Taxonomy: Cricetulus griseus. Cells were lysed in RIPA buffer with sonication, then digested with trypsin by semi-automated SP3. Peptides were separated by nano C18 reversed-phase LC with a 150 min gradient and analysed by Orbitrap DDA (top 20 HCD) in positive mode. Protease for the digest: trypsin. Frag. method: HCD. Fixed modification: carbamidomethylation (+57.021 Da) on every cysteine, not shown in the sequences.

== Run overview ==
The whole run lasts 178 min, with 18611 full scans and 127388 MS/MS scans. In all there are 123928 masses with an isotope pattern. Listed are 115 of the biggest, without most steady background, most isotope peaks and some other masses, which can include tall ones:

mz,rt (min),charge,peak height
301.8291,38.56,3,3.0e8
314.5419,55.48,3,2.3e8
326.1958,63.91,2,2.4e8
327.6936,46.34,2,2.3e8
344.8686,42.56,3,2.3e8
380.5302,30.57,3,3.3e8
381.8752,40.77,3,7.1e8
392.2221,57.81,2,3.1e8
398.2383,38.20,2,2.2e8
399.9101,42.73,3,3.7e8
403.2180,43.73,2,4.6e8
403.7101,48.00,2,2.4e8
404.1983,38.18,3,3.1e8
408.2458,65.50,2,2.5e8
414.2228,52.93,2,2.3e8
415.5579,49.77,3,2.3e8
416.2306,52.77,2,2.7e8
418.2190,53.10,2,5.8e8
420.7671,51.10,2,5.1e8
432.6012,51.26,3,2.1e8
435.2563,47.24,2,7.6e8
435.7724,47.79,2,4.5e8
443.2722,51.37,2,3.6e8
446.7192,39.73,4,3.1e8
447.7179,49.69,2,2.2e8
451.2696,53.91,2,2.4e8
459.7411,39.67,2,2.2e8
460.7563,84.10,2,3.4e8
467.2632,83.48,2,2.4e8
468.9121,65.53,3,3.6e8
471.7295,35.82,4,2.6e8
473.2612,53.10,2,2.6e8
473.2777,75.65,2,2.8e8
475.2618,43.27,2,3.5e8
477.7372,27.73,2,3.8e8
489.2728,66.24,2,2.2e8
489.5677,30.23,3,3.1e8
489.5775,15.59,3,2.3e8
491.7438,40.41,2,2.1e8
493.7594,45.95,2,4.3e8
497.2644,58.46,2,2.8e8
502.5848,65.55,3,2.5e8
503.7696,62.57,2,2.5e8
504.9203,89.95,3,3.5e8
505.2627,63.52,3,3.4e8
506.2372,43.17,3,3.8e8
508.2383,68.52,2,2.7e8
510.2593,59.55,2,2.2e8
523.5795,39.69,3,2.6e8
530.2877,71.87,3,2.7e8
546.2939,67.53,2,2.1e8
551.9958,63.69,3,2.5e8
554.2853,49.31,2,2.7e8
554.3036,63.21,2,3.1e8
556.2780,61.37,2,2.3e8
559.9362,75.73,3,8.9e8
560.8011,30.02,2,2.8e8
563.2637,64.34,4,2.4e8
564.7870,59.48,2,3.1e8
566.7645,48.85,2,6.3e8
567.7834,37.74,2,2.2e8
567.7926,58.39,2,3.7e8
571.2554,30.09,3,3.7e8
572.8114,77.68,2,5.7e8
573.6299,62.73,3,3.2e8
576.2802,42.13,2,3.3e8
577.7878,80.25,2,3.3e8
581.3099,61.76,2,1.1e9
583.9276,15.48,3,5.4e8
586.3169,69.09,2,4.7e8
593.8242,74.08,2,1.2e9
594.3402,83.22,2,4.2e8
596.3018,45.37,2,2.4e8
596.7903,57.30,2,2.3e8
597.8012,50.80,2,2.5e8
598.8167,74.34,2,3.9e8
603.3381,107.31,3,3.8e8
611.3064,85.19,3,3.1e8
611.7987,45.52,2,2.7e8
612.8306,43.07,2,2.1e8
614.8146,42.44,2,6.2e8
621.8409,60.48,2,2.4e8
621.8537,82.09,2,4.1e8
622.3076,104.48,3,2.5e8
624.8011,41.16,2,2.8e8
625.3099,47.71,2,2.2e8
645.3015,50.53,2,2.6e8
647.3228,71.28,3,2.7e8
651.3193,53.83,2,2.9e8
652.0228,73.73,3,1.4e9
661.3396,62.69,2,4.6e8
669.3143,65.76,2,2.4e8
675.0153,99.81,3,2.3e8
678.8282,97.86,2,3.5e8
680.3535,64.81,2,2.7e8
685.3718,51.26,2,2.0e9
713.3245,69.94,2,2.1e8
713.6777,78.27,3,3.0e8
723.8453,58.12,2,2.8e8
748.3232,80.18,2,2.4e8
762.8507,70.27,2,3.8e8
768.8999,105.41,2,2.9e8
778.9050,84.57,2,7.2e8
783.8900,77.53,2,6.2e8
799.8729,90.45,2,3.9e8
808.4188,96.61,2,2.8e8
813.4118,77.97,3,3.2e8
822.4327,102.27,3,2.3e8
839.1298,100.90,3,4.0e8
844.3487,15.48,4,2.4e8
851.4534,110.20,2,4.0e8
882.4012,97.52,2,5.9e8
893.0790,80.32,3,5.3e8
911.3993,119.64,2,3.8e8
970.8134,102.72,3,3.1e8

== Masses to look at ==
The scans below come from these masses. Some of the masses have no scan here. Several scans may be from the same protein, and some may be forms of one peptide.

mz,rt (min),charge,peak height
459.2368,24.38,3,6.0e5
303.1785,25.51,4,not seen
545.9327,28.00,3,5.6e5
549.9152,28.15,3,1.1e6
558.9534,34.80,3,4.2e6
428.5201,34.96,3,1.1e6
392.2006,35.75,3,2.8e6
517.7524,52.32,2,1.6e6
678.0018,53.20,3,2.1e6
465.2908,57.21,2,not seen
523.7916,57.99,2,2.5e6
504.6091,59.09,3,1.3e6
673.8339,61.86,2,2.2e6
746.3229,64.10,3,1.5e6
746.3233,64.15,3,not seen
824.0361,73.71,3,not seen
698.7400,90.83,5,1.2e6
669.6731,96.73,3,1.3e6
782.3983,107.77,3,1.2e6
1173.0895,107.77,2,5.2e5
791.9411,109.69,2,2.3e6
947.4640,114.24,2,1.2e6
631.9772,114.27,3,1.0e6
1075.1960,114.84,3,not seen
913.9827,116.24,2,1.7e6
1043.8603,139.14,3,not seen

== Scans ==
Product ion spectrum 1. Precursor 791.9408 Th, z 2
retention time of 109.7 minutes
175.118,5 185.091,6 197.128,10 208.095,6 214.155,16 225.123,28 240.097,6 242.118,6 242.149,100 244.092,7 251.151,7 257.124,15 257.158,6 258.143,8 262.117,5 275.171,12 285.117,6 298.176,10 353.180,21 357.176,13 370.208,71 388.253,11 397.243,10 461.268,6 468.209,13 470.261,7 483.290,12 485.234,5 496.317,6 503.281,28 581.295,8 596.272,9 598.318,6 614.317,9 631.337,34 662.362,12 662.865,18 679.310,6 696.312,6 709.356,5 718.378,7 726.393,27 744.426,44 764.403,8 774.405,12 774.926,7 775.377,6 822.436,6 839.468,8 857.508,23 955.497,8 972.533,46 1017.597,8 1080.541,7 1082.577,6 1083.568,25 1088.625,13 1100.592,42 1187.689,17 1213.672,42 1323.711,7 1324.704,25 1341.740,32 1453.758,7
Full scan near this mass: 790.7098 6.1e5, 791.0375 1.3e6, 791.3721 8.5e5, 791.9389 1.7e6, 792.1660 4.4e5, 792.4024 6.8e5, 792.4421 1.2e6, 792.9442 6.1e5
Ions assigned:
- 275.171: y2 +QK
- 388.253: y3 +L
- 503.281: y4 +D
- 631.337: y5 +Q
- 744.426: y6 +L
- 857.508: y7 +I
- 972.533: y8 +D
- 1100.592: y9 +Q
- 1213.672: y10 +L
- 1341.740: y11 +Q
- 242.149: b2 +IQ
- 370.208: b3 +Q
- 483.290: b4 +L
- 839.468: b7 +QDI
- 257.158: y2-H2O
- 258.143: y2-NH3
- 614.317: y5-NH3
- 955.497: y8-NH3
- 1082.577: y9-H2O
- 1083.568: y9-NH3
- 1323.711: y11-H2O
- 1324.704: y11-NH3
- 662.362: y11-H2O++
- 662.865: y11-NH3++
- 726.393: y12-H2O++
- 225.123: b2-NH3
- 353.180: b3-NH3
- 709.356: b6-NH3
- 822.436: b7-NH3
- 214.155: a2
- 244.092: internal QD
- 257.124: internal QQ
- 357.176: internal LQD
- 470.261: internal LQDI
- 485.234: internal QLQD
Peptide call: IQQLQDILQDLQK (99%)

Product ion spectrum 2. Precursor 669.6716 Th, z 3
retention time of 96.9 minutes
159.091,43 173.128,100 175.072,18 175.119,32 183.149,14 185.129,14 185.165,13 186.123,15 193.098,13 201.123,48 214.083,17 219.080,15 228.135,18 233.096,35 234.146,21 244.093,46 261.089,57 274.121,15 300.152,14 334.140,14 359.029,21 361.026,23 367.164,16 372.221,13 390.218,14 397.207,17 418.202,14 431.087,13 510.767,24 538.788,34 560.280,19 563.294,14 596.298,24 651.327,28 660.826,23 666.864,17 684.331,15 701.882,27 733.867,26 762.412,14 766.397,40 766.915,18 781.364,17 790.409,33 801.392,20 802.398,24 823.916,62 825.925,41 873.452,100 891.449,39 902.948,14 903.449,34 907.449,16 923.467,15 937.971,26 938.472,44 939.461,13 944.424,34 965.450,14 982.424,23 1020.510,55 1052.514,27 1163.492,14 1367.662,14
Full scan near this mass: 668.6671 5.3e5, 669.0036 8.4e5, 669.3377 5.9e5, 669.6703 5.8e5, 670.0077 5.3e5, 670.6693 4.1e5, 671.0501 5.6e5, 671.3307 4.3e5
Ions assigned:
- 234.146: y2 +SK
- 397.207: y3 +Y
- 1052.514: y9
- 1367.662: y12 +DSL
- 684.331: y12++
- 733.867: y13++ +V
- 790.409: y14++ +L
- 825.925: y15++ +A
- 244.093: b3 +GAD
- 873.452: y16-H2O++
Peptide call: GADLALVDSLGHNALYYSK (90%)

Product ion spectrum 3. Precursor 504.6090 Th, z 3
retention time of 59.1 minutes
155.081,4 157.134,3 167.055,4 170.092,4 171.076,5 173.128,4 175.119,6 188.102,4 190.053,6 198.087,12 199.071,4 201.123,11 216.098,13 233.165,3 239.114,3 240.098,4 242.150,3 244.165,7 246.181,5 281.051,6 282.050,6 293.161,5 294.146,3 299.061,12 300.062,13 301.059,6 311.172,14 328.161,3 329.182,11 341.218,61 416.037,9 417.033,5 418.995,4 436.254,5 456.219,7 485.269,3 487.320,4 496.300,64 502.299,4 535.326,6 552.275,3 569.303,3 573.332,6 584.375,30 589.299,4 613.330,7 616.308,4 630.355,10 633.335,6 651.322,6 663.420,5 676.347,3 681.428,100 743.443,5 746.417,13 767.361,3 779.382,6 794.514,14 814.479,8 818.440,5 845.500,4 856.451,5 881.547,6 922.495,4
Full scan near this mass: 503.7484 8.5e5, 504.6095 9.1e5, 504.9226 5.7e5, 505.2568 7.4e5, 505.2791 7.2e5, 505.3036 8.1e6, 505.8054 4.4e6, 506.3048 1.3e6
Ions assigned:
- 246.181: y2 +VK
- 502.299: y4 +QQ
- 630.355: y5 +Q
- 743.443: y6 +L
- 814.479: y7 +A
- 328.161: b3 +QAQ
- 456.219: b4 +Q
- 569.303: b5 +L
- 485.269: y4-NH3
- 613.330: y5-NH3
- 552.275: b5-NH3
Peptide call: QAQQLEALQQQVK (90%)
Probably co-isolated: QSLPPGLAVK (2+), giving b2 216.098, b3 329.182, y5 487.320, y6 584.375, y7 681.428, y8 794.514, y9 881.547

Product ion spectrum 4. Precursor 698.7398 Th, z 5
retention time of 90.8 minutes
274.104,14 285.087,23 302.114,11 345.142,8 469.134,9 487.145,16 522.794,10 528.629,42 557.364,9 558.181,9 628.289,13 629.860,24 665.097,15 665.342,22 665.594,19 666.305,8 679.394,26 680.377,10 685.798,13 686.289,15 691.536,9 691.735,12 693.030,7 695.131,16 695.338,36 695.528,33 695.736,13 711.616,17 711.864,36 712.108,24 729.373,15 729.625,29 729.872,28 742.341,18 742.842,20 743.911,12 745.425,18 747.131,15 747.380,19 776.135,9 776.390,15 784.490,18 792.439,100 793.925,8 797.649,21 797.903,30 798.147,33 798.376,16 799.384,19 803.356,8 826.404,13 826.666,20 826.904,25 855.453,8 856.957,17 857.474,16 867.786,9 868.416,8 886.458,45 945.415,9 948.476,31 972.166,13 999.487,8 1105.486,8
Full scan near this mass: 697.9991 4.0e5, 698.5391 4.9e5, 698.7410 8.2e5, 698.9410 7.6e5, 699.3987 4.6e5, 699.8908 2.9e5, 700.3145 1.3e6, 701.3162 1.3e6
Ions assigned:
- 522.794: y9++
- 629.860: y11++ +TI
- 679.394: y12++ +V
- 743.911: y13++ +E
- 792.439: y14++ +P
- 528.629: y14+++
- 856.957: y15++ +E
- 886.458: y23+++
- 948.476: y24+++ +W
- 972.166: y25+++ +A
- 302.114: b2 +WD
- 695.131: precursor-NH3^5
- 274.104: internal SDA
- 345.142: internal SDAA
- 695.338: precursor-NH3^5 13C
Peptide call: WDSDAAWGMDRVEEKEPEVTISSIRPISER selected as M+1 (90%)

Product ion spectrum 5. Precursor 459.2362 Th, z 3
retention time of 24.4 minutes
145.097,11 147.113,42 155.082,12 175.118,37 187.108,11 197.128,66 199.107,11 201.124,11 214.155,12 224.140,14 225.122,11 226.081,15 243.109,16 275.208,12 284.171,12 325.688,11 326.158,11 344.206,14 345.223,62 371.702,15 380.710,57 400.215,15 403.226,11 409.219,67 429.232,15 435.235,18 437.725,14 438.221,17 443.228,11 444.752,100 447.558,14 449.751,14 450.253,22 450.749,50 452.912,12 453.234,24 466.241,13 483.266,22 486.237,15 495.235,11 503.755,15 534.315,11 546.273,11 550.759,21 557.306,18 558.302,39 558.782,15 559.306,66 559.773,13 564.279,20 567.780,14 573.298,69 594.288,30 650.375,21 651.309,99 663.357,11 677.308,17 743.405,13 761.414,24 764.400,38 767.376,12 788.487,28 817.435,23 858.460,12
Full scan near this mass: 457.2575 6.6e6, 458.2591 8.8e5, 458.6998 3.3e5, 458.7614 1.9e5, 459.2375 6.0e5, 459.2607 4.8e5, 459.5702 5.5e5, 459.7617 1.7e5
Ions assigned:
- 147.113: y1 +K
- 275.208: y2 +K
- 435.235: y3 +C
- 564.279: y4 +E
- 651.309: y5 +S
- 326.158: y5++
- 764.400: y6 +L
- 503.755: y8++ +NQ
- 567.780: y9++ +Q
- 546.273: y4-H2O
- 437.725: y7-H2O++
- 438.221: y7-NH3++
- 495.235: y8-NH3++
- 558.782: y9-H2O++
- 224.140: b2-H2O
- 225.122: b2-NH3
- 466.241: b4-H2O
- 594.288: b5-H2O
- 214.155: a2
- 453.234: precursor-H2O+++
Peptide call: QLQNQLSECKK (99%)

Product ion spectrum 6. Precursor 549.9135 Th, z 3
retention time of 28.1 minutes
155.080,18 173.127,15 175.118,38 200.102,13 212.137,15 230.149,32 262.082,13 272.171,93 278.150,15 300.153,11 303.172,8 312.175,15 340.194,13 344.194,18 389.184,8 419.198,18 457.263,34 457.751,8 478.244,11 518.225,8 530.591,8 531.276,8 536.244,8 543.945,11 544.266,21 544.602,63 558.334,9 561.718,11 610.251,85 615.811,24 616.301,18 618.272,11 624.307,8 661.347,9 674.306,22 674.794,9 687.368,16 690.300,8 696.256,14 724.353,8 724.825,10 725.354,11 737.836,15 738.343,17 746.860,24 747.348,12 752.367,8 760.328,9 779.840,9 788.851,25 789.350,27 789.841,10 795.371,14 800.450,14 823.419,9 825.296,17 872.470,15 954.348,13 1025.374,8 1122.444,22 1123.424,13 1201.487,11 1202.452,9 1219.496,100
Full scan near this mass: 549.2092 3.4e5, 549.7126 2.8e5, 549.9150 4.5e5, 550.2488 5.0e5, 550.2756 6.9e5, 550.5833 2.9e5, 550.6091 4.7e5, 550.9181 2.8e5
Ions assigned:
- 278.150: y2 +MK
- 536.244: y4 +EE
- 696.256: y5 +C
- 825.296: y6 +E
- 954.348: y7 +E
- 1025.374: y8 +A
- 1122.444: y9 +P
- 561.718: y9++
- 1219.496: y10 +P
- 610.251: y10++
- 674.306: y11++ +K
- 724.825: y12++ +T
- 760.328: y13++ +A
- 788.851: y14++ +G
- 200.102: b3 +AGA
- 312.175: b7++
- 823.419: b9 +AE
- 389.184: y3-H2O
- 518.225: y4-H2O
- 1201.487: y10-H2O
- 1202.452: y10-NH3
- 779.840: y14-H2O++
- 303.172: b7-H2O++
- 789.350: y14++ 13C
Peptide call: AGATKPPAEECEEMK (99%)

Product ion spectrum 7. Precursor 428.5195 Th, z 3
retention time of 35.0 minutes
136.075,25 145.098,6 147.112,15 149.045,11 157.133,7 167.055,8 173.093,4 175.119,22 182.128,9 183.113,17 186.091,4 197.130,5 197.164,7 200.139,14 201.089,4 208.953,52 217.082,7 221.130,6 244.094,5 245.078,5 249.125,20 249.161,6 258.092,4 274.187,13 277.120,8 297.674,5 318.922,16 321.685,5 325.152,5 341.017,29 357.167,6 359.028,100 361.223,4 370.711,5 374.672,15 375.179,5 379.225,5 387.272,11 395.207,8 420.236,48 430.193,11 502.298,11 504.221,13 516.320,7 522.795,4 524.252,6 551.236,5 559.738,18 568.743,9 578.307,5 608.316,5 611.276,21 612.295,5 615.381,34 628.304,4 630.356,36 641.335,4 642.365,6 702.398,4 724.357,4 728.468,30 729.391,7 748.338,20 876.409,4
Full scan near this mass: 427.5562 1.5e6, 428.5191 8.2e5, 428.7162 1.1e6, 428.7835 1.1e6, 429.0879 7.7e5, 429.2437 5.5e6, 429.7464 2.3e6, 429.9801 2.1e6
Ions assigned:
- 175.119: y1 +R
- 395.207: y3 +GY
- 524.252: y4 +E
- 611.276: y5 +S
- 748.338: y6 +H
- 374.672: y6++
- 876.409: y7 +Q
- 504.221: y8++ +M
- 568.743: y9++ +E
- 277.120: b2 +FE
- 430.193: y7-NH3++
- 559.738: y9-H2O++
- 249.125: a2
- 136.075: immonium Y
Peptide call: FEMQHSEGYR (99%)

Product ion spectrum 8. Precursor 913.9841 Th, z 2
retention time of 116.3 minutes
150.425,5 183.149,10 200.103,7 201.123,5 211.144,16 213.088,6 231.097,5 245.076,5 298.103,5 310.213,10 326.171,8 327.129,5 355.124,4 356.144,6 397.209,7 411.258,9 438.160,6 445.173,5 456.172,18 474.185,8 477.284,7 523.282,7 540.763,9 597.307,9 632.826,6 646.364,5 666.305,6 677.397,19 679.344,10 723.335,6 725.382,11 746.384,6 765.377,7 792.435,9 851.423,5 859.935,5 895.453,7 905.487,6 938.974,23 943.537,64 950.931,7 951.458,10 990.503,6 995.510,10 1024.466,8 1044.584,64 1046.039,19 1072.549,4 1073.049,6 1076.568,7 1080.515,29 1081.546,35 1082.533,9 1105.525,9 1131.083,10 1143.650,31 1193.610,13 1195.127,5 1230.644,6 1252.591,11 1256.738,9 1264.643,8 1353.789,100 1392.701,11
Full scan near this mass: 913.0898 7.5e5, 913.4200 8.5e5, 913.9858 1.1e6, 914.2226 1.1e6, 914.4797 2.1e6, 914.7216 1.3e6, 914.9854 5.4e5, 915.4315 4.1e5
Ions assigned:
- 646.364: y5
- 943.537: y8 +PSL
- 1044.584: y9 +T
- 1143.650: y10 +V
- 1256.738: y11 +L
- 1353.789: y12 +P
- 677.397: y12++
- 245.076: b2 +ED
- 474.185: b5 +AGT
- 298.103: b3-H2O
- 355.124: b4-H2O
- 456.172: b5-H2O
- 666.305: b7-H2O
- 765.377: b8-H2O
- 183.149: internal PL-CO
- 201.123: internal VT
- 211.144: internal PL
- 310.213: internal PLV
- 411.258: internal TPLV
Peptide call: EDAGTPLVTPSLLQMVR (90%)

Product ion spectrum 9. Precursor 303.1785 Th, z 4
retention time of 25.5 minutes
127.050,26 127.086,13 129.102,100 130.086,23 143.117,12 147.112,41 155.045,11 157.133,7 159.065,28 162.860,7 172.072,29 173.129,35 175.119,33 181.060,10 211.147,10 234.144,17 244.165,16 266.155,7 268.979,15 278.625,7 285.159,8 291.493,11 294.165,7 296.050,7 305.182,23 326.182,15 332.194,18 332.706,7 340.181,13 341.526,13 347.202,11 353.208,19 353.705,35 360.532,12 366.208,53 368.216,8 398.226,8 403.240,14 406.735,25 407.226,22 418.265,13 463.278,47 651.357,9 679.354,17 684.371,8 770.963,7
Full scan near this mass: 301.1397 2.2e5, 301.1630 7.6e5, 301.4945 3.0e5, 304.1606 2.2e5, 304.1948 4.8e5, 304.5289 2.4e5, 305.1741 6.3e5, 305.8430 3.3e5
Ions assigned:
- 147.112: y1 +K
- 234.144: y2 +S
- 305.182: y3 +A
- 418.265: y4 +L
- 684.371: y6 +EH
- 406.735: y7++ +K
- 463.278: y8++ +L
- 347.202: y9+++ +N
- 366.208: y10+++ +G
- 285.159: b3 +IGN
- 129.102: y1-H2O
- 130.086: y1-NH3
- 398.226: y7-NH3++
- 143.117: a2
Peptide call: IGNLKEHLASK (99%)

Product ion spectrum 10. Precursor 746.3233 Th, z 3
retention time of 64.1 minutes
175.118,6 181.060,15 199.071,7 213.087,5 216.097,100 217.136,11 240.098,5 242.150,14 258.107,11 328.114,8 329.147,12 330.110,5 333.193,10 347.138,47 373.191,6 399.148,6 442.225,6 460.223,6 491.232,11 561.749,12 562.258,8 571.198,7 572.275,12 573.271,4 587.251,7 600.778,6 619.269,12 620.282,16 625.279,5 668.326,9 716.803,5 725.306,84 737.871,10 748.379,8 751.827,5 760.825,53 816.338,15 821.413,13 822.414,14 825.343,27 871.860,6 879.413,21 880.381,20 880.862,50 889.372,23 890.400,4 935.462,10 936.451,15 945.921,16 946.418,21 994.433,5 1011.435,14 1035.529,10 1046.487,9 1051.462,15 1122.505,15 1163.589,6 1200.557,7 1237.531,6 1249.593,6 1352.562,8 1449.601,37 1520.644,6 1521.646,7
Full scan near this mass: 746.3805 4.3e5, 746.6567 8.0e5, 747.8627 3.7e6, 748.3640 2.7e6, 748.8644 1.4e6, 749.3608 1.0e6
Ions assigned:
- 175.118: y1 +R
- 491.232: y4 +AMN
- 620.282: y5 +E
- 748.379: y6 +K
- 879.413: y7 +M
- 994.433: y8 +D
- 1051.462: y9 +G
- 1122.505: y10 +A
- 561.749: y10++
- 1237.531: y11 +D
- 619.269: y11++
- 1352.562: y12 +D
- 1449.601: y13 +P
- 725.306: y13++
- 1520.644: y14 +A
- 760.825: y14++
- 825.343: y15++ +E
- 889.372: y16++ +Q
- 945.921: y17++ +L
- 1011.435: y18++ +M
- 216.097: b2 +SQ
- 347.138: b3 +M
- 460.223: b4 +L
- 716.803: y13-NH3++
- 751.827: y14-H2O++
- 816.338: y15-H2O++
- 880.381: y16-H2O++
- 880.862: y16-NH3++
- 199.071: b2-NH3
- 330.110: b3-NH3
- 213.087: internal PD
- 240.098: internal QE-H2O
- 242.150: internal LQ
- 258.107: internal QE
- 328.114: internal PDD
- 329.147: internal QEA
- 373.191: internal QML
- 399.148: internal APDD
- 442.225: internal LQEA
- 571.198: internal PDDAGD
- 946.418: y17++ 13C
- 1521.646: y14 13C
Peptide call: SQMLQEAPDDAGDMKEAMNR (99%)

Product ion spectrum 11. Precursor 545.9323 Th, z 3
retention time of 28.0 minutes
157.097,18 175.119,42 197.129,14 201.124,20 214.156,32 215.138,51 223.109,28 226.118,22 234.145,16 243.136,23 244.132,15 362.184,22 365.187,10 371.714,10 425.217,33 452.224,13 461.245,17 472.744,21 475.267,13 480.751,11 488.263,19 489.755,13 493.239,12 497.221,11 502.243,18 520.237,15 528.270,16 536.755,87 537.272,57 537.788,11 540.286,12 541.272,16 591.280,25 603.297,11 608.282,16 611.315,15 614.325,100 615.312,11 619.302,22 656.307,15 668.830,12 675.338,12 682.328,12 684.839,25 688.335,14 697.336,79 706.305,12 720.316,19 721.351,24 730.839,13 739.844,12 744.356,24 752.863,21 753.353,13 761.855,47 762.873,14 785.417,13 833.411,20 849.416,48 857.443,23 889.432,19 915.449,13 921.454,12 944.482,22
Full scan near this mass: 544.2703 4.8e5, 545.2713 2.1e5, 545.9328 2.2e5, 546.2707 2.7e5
Ions assigned:
- 234.145: y2 +SK
- 365.187: y3 +M
- 608.282: y5 +NE
- 721.351: y6 +I
- 489.755: y8++ +EK
- 611.315: y10++ +KD
- 668.830: y11++ +D
- 697.336: y12++ +G
- 761.855: y13++ +E
- 243.136: b2 +LE
- 915.449: b8
- 480.751: y8-H2O++
- 688.335: y12-H2O++
- 752.863: y13-H2O++
- 753.353: y13-NH3++
- 215.138: a2
Peptide call: LEGDKDEKINEMSK (99%)

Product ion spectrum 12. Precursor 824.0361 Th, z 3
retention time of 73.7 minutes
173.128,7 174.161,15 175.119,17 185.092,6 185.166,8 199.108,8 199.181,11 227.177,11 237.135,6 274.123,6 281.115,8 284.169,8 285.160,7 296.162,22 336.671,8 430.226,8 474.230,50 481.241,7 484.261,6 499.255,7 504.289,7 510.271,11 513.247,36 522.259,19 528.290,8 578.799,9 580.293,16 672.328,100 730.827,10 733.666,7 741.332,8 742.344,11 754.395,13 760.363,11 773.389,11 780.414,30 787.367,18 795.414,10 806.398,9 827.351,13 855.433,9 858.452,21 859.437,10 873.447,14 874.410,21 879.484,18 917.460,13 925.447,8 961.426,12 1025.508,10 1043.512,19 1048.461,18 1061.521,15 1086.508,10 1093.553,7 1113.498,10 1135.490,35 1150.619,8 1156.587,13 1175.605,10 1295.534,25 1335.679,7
Ions assigned:
- 175.119: y1 +R
- 474.230: y4 +PSD
- 672.328: y6 +PT
- 336.671: y6++
- 787.367: y7 +D
- 961.426: y9 +SS
- 1048.461: y10 +S
- 1135.490: y11 +S
- 1295.534: y12 +C
- 185.092: b2 +SP
- 499.255: b6
- 873.447: b10
- 1061.521: b12 +TS
- 481.241: b6-H2O
- 742.344: b9-H2O
- 855.433: b10-H2O
- 1043.512: b12-H2O
- 1156.587: b13-H2O
- 199.108: internal PT
- 274.123: internal LC
- 296.162: internal PTP
Peptide call: SPGASVSSSLTSLCSSSSDPTPSDR selected as M+1 (99%)

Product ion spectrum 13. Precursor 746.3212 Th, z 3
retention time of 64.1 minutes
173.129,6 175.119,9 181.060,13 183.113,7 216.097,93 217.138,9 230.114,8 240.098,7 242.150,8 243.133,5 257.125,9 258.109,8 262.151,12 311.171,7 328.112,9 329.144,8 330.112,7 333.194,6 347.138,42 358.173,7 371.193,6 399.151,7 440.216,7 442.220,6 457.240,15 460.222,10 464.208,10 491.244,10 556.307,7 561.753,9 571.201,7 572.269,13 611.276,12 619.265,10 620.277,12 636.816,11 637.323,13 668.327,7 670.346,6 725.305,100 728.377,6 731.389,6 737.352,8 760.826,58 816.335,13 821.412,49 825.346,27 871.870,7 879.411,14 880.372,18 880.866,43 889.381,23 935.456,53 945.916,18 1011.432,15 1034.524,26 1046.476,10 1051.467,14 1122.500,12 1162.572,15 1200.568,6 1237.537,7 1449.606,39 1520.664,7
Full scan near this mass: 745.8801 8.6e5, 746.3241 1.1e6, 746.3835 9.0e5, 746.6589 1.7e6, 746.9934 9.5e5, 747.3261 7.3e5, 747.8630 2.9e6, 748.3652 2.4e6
Same precursor as scan 10 and at about the same time. Shared peaks include that scan's y13, y13++, y14, y14++, y15++, y16++, y17++ and y18++.
Ions assigned:
- 175.119: y1 +R
- 491.244: y4 +AMN
- 620.277: y5 +E
- 879.411: y7 +MK
- 440.216: y7++
- 1051.467: y9 +GD
- 1122.500: y10 +A
- 561.753: y10++
- 1237.537: y11 +D
- 619.265: y11++
- 1449.606: y13 +PD
- 725.305: y13++
- 1520.664: y14 +A
- 760.826: y14++
- 825.346: y15++ +E
- 889.381: y16++ +Q
- 945.916: y17++ +L
- 1011.432: y18++ +M
- 216.097: b2 +SQ
- 347.138: b3 +M
- 460.222: b4 +L
- 816.335: y15-H2O++
- 880.372: y16-H2O++
- 880.866: y16-NH3++
- 330.112: b3-NH3
- 230.114: internal QE-CO
- 240.098: internal QE-H2O
- 242.150: internal LQ
- 258.109: internal QE
- 328.112: internal PDD
- 329.144: internal QEA
- 371.193: internal LQE
- 399.151: internal APDD
- 571.201: internal PDDAGD
Peptide call: SQMLQEAPDDAGDMKEAMNR (99%)
Probably co-isolated: VTQQVNPIFSDSR (2+), giving y2 262.151, b4 457.240, y4 464.208, b5 556.307, y5 611.276, b6 670.346, y7 821.412, y8 935.456, y9 1034.524

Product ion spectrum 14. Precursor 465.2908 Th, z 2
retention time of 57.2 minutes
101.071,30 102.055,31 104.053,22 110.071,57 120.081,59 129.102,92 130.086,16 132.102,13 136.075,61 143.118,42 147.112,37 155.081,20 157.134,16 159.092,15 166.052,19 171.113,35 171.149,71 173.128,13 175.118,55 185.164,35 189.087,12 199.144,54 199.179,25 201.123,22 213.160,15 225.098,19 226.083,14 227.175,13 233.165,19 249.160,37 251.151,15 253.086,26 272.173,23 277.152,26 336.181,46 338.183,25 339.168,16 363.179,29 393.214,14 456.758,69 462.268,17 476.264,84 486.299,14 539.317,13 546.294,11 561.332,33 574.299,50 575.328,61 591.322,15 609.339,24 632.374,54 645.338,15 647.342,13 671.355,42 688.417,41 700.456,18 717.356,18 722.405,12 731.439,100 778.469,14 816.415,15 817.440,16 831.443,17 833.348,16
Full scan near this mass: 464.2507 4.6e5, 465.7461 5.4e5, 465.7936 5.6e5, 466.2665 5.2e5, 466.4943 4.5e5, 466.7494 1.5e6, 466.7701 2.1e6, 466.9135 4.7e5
Ions assigned:
- 175.118: y1 +R
- 462.268: y4 +SSL
- 561.332: y5 +V
- 632.374: y6 +A
- 731.439: y7 +V
- 199.144: b2 +VV
- 171.149: a2
Peptide call: VVVAVSSLR (99%)
Probably co-isolated: QNLVIMGR (2+), giving y3 363.179, y4 476.264, y5 575.328, y6 688.417

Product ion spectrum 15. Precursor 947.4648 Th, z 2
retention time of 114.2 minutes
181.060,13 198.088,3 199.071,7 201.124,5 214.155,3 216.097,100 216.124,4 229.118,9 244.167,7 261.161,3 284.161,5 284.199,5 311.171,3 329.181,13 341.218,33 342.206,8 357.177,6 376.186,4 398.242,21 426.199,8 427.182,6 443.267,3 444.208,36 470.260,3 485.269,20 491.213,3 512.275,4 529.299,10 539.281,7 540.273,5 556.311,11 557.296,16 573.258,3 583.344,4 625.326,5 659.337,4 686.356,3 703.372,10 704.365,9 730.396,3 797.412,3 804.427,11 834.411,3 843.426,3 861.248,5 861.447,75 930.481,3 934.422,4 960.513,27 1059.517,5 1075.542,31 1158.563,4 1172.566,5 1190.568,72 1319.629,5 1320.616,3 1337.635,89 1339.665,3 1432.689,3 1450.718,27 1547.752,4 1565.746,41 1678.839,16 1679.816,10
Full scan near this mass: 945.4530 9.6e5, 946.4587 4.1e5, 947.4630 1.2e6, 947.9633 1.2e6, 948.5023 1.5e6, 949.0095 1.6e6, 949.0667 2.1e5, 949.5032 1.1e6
Ions assigned:
- 244.167: y2 +PK
- 341.218: y3 +P
- 398.242: y4 +G
- 485.269: y5 +S
- 556.311: y6 +A
- 703.372: y7 +F
- 804.427: y8 +T
- 861.447: y9 +G
- 960.513: y10 +V
- 1075.542: y11 +D
- 1190.568: y12 +D
- 1337.635: y13 +F
- 1450.718: y14 +L
- 1565.746: y15 +D
- 1678.839: y16 +L
- 216.097: b2 +SQ
- 329.181: b3 +L
- 444.208: b4 +D
- 557.296: b5 +L
- 704.365: b6 +F
- 934.422: b8 +DD
- 843.426: y9-H2O
- 1172.566: y12-H2O
- 1319.629: y13-H2O
- 1432.689: y14-H2O
- 1547.752: y15-H2O
- 198.088: b2-H2O
- 199.071: b2-NH3
- 311.171: b3-H2O
- 426.199: b4-H2O
- 427.182: b4-NH3
- 539.281: b5-H2O
- 540.273: b5-NH3
- 686.356: b6-H2O
- 1320.616: b12-H2O
- 529.299: a5
- 201.124: internal LD-CO
- 229.118: internal LD
- 261.161: internal LF
- 357.177: internal QLD
- 376.186: internal DLF
- 470.260: internal QLDL
- 491.213: internal DLFD
Peptide call: SQLDLFDDVGTFASGPPK (99%)

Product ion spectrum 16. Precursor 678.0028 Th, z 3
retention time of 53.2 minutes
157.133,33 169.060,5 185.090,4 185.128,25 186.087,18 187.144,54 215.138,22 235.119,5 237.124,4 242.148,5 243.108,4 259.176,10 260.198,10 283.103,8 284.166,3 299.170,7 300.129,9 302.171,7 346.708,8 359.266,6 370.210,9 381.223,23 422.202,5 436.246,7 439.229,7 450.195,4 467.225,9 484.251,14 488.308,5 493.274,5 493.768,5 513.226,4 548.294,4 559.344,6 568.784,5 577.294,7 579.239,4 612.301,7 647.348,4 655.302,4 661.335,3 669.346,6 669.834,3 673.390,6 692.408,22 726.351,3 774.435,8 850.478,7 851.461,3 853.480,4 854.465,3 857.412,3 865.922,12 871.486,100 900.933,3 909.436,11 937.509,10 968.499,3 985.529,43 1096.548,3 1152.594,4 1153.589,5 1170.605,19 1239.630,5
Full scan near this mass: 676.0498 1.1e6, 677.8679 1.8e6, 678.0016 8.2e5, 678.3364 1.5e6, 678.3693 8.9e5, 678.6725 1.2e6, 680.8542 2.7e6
Ions assigned:
- 381.223: y3 +PHK
- 692.408: y6 +PTL
- 346.708: y6++
- 850.478: y8 +GT
- 937.509: y9 +S
- 1152.594: y11 +SQ
- 1239.630: y12 +S
- 865.922: y17++
- 909.436: y18++ +S
- 215.138: b2 +TL
- 302.171: b3 +S
- 857.412: y17-NH3++
- 612.301: b7-H2O
- 187.144: a2
- 579.239: internal PSSGYS
- 1153.589: y11 13C
Peptide call: TLSPSSGYSSQSGTPTLPHK (90%)

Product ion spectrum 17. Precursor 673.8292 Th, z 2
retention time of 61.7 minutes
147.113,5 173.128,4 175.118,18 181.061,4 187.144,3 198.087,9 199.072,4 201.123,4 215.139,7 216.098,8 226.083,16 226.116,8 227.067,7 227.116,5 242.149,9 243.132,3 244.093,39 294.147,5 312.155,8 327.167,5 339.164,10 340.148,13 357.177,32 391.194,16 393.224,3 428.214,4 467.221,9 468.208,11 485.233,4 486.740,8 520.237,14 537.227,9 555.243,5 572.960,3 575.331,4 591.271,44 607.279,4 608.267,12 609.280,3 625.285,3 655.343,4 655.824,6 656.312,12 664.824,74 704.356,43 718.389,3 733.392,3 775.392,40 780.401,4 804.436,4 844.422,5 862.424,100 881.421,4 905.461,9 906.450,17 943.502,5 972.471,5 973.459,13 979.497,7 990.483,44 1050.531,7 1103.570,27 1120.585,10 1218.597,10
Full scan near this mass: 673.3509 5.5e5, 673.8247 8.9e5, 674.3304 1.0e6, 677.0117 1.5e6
Ions assigned:
- 175.118: y1 +R
- 391.194: y3 +SE
- 520.237: y4 +E
- 591.271: y5 +A
- 704.356: y6 +L
- 775.392: y7 +A
- 862.424: y8 +S
- 990.483: y9 +Q
- 1103.570: y10 +L
- 1218.597: y11 +D
- 244.093: b2 +QD
- 357.177: b3 +L
- 485.233: b4 +Q
- 844.422: y8-H2O
- 972.471: y9-H2O
- 973.459: y9-NH3
- 486.740: y9-H2O++
- 226.083: b2-H2O
- 227.067: b2-NH3
- 339.164: b3-H2O
- 340.148: b3-NH3
- 467.221: b4-H2O
- 468.208: b4-NH3
- 555.243: b5-NH3
- 625.285: b6-H2O
- 216.098: a2
- 664.824: precursor-H2O++
- 242.149: internal LQ
Peptide call: QDLQSALAESER (99%)

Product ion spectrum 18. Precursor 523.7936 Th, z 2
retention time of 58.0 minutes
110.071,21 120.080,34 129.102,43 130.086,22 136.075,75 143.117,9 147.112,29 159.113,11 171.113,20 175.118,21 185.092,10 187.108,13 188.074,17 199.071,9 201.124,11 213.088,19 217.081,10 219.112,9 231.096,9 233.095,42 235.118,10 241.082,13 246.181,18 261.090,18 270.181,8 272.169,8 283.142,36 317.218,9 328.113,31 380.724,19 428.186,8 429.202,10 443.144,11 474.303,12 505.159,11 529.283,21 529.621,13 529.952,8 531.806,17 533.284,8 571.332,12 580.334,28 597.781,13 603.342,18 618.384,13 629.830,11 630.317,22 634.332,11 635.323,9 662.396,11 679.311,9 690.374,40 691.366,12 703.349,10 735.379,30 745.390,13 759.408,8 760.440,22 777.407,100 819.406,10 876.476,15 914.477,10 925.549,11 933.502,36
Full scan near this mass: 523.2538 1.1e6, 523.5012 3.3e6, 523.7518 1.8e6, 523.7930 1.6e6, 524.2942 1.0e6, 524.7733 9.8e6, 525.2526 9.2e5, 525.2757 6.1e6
Ions assigned:
- 175.118: y1 +R
- 474.303: y4 +LVS
- 603.342: y5 +E
- 690.374: y6 +S
- 777.407: y7 +S
- 876.476: y8 +V
- 933.502: y9 +G
- 171.113: b2 +LG
- 270.181: b3 +V
- 759.408: y7-H2O
- 143.117: a2
Peptide call: LGVSSELVSR (99%)
Probably co-isolated: MEEDPDDVPHGHITSLAVK (4+), giving y1 147.112, y2 246.181, b2 261.090, y3 317.218, b4 505.159, y6 618.384, y9 925.549

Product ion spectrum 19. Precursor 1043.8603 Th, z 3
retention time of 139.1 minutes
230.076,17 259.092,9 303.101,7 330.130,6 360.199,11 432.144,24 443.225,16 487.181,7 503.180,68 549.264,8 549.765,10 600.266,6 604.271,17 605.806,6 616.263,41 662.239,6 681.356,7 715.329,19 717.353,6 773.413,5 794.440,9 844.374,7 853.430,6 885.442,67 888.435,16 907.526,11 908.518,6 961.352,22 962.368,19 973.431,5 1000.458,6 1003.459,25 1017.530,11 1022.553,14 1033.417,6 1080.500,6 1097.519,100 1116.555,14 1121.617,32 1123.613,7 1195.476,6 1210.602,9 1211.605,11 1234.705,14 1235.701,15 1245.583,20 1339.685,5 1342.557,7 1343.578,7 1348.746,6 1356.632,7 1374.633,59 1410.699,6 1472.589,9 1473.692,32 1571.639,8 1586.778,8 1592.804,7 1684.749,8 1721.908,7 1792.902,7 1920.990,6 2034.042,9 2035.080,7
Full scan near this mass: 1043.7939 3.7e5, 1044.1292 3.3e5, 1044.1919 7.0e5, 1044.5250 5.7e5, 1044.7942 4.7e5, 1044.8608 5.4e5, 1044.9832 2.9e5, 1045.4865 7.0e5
Ions assigned:
- 360.199: y3 +QGR
- 604.271: y5 +ED
- 717.353: y6 +I
- 885.442: y8 +PA
- 443.225: y8++
- 1097.519: y10 +PD
- 549.264: y10++
- 1210.602: y11 +L
- 605.806: y11++
- 681.356: b6
- 794.440: b7 +L
- 907.526: b8 +L
- 1022.553: b9 +D
- 1121.617: b10 +V
- 1234.705: b11 +L
- 1348.746: b12 +N
- 1080.500: y10-NH3
- 330.130: internal EEA
- 487.181: internal NNEE
- 549.765: y10++ 13C
- 1211.605: y11 13C
- 1235.701: b11 13C
Peptide call: DTLITHLLDVLNNEEAQLPDPAIEDQGR (99%)

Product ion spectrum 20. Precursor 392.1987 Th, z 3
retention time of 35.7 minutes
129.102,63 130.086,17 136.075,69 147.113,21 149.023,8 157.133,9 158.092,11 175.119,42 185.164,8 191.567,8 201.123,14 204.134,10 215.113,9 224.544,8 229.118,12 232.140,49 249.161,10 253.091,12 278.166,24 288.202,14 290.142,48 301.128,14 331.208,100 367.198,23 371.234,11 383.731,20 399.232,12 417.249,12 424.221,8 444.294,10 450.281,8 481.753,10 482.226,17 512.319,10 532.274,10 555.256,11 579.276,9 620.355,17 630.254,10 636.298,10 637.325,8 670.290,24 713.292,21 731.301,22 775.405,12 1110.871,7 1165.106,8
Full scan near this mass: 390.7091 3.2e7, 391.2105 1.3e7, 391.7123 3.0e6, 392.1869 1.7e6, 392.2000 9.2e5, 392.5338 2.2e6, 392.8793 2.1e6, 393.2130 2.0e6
Ions assigned:
- 175.119: y1 +R
- 232.140: y2 +G
- 331.208: y3 +V
- 444.294: y4 +L
- 775.405: y7 +DDT
- 630.254: b5
- 731.301: b6 +T
- 158.092: y1-NH3
- 215.113: y2-NH3
- 713.292: b6-H2O
- 136.075: immonium Y
Peptide call: VYHDDTLVGR (99%)

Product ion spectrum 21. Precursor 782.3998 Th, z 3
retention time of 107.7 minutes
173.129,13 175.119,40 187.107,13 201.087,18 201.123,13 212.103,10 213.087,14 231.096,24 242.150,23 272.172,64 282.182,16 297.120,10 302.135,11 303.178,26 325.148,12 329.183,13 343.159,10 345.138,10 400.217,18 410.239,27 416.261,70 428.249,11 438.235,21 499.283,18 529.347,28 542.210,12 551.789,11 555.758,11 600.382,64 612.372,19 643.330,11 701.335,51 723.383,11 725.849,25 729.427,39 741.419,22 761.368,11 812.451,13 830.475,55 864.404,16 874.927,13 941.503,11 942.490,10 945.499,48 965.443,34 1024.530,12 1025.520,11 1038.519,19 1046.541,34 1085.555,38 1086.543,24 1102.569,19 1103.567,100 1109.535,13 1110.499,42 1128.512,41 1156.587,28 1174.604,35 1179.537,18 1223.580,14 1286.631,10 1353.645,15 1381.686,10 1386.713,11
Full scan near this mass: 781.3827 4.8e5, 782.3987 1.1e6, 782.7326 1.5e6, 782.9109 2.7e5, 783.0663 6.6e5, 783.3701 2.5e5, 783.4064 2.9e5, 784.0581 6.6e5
Ions assigned:
- 175.119: y1 +R
- 303.178: y2 +Q
- 416.261: y3 +L
- 529.347: y4 +I
- 600.382: y5 +A
- 729.427: y6 +E
- 830.475: y7 +T
- 945.499: y8 +D
- 1046.541: y9 +T
- 1103.567: y10 +G
- 1174.604: y11 +A
- 187.107: b2 +VS
- 428.249: b4 +LQ
- 499.283: b5 +A
- 612.372: b6 +L
- 741.419: b7 +E
- 812.451: b8 +A
- 941.503: b9 +E
- 1085.555: y10-H2O
- 1086.543: y10-NH3
- 1156.587: y11-H2O
- 1286.631: y12-NH3
- 643.330: y12-H2O++
- 282.182: b3-H2O
- 410.239: b4-H2O
- 1024.530: b10-H2O
- 1025.520: b10-NH3
- 173.129: internal SL-CO
- 201.087: internal EA
- 201.123: internal SL
- 213.087: internal ET-H2O
- 231.096: internal ET
- 242.150: internal LQ
- 302.135: internal AET
- 329.183: internal SLQ
- 345.138: internal AGTD
- 400.217: internal SLQA
Peptide call: VSLQALEAETEAGTDTEAILQR (99%)

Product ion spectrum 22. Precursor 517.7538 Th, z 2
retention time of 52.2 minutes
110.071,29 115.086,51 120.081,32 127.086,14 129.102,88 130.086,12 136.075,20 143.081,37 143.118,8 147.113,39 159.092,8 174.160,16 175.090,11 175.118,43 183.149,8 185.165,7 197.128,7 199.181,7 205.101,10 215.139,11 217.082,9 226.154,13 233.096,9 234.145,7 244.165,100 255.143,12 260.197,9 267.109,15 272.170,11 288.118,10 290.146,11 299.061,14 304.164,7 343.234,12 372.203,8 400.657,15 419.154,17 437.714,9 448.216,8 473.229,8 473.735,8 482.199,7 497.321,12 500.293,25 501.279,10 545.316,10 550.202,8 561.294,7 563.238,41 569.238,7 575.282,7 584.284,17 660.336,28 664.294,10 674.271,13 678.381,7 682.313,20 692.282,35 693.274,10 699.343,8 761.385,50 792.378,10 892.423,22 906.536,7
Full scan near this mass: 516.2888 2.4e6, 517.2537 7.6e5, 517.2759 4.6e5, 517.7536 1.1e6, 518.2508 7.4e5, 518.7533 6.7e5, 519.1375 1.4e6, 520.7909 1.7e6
Ions assigned:
- 147.113: y1 +K
- 244.165: y2 +P
- 343.234: y3 +V
- 545.316: y5 +AM
- 660.336: y6 +D
- 761.385: y7 +T
- 892.423: y8 +M
- 143.081: b2 +AA
- 692.282: b7
- 129.102: y1-H2O
- 130.086: y1-NH3
- 226.154: y2-H2O
- 437.714: y8-H2O++
- 473.229: y9-H2O++
- 674.271: b7-H2O
- 115.086: a2
- 288.118: internal TDA
- 473.735: y9-H2O++ 13C
Peptide call: AAMTDAMVPK (99%)

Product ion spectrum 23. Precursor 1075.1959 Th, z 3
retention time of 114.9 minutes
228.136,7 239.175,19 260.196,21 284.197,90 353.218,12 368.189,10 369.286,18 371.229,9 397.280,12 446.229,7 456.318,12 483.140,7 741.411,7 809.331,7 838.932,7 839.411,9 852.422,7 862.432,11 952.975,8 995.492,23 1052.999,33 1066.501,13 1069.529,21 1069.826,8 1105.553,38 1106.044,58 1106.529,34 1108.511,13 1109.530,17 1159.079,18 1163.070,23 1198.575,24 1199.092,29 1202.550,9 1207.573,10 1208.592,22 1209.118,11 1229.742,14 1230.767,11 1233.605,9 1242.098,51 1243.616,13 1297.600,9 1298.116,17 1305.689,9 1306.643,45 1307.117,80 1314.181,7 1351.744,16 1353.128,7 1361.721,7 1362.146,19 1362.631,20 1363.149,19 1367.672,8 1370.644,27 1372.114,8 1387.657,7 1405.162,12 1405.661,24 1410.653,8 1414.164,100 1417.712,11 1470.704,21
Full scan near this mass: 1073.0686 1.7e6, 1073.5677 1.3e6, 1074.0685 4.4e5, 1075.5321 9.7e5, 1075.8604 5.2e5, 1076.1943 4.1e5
Ions assigned:
- 260.196: y2 +LK
- 862.432: y7
- 1108.511: y9 +MD
- 1207.573: y10 +V
- 1417.712: y12 +PI
- 995.492: y17++
- 1105.553: y19++ +GY
- 1163.070: y20++ +D
- 1198.575: y21++ +A
- 1242.098: y22++ +S
- 1370.644: y24++ +QE
- 1414.164: y25++ +S
- 1470.704: y26++ +L
- 284.197: b3 +LGL
- 397.280: b4 +L
- 741.411: b7 +SQE
- 839.411: b16++
- 1297.600: y23-H2O++
- 1298.116: y23-NH3++
- 1362.146: y24-NH3++
- 1405.162: y25-H2O++
- 1405.661: y25-NH3++
- 369.286: a4
- 1069.529: precursor-NH3+++
- 371.229: internal GLLS
Peptide call: LGLLSQESADGYSSLREPIVMDEEMNVLK (99%)

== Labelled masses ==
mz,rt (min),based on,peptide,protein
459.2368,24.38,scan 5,QLQNQLSECKK,Ankycorbin (G3HKF3)
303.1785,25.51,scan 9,IGNLKEHLASK,Ankycorbin (G3HKF3)
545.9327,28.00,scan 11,LEGDKDEKINEMSK,Ankycorbin (G3HKF3)
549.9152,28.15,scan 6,AGATKPPAEECEEMK,Ankycorbin (G3HKF3)
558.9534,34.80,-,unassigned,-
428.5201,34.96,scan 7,FEMQHSEGYR,Nde1
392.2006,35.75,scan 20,VYHDDTLVGR,Uncharacterized protein KIAA1522 homolog isoform X2 (A0A9J7FCF9)
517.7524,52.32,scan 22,AAMTDAMVPK,Ankycorbin (G3HKF3)
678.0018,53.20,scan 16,TLSPSSGYSSQSGTPTLPHK,Uncharacterized protein KIAA1522 homolog isoform X2 (A0A9J7FCF9)
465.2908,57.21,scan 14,VVVAVSSLR,Parp12
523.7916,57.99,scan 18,LGVSSELVSR,Parp12
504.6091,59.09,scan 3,QAQQLEALQQQVK,Ankycorbin (G3HKF3)
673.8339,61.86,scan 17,QDLQSALAESER,Ankycorbin (G3HKF3)
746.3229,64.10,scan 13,SQMLQEAPDDAGDMKEAMNR,Ankycorbin (G3HKF3)
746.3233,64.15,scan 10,SQMLQEAPDDAGDMKEAMNR,Ankycorbin (G3HKF3)
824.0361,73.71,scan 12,SPGASVSSSLTSLCSSSSDPTPSDR selected as M+1,Uncharacterized protein KIAA1522 homolog isoform X2 (A0A9J7FCF9)
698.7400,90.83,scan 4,WDSDAAWGMDRVEEKEPEVTISSIRPISER selected as M+1,Arfgap2
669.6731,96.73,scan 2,GADLALVDSLGHNALYYSK,Ankycorbin (G3HKF3)
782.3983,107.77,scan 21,VSLQALEAETEAGTDTEAILQR,Uncharacterized protein KIAA1522 homolog isoform X2 (A0A9J7FCF9)
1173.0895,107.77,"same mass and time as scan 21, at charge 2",VSLQALEAETEAGTDTEAILQR,Uncharacterized protein KIAA1522 homolog isoform X2 (A0A9J7FCF9)
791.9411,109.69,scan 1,IQQLQDILQDLQK,Ankycorbin (G3HKF3)
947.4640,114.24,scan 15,SQLDLFDDVGTFASGPPK,Arfgap2
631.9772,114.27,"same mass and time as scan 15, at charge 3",SQLDLFDDVGTFASGPPK,Arfgap2
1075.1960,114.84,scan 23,LGLLSQESADGYSSLREPIVMDEEMNVLK,Ankycorbin (G3HKF3)
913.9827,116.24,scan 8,EDAGTPLVTPSLLQMVR,Uncharacterized protein KIAA1522 homolog isoform X2 (A0A9J7FCF9)
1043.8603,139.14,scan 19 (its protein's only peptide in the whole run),DTLITHLLDVLNNEEAQLPDPAIEDQGR,Tango2 (rests on one peptide)

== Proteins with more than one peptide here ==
- Scans 1, 2, 3, 5, 6, 9, 10, 11, 13, 17, 22 and 23: 11 peptides of Ankycorbin (I79_011173, G3HKF3). These scans cover residues 208-226, 401-413, 478-518, 536-550, 587-606, 720-730, 746-755, 845-858 and 883-906 of its 949 residues.
- Scans 4 and 15: 2 peptides of ADP-ribosylation factor GTPase-activating protein 2 (Arfgap2, A0A8C2QFT1). These scans cover residues 353-370 and 386-415 of its 534 residues.
- Scans 8, 12, 16, 20 and 21: 5 peptides of Uncharacterized protein KIAA1522 homolog isoform X2 (Kiaa1522, A0A9J7FCF9). These scans cover residues 270-291, 296-305, 574-593, 618-642 and 867-883 of its 1081 residues.
- Scans 14 and 18: 2 peptides of Protein mono-ADP-ribosyltransferase PARP12 (Parp12, A0A8C2LU62). These scans cover residues 90-98 and 238-247 of its 727 residues.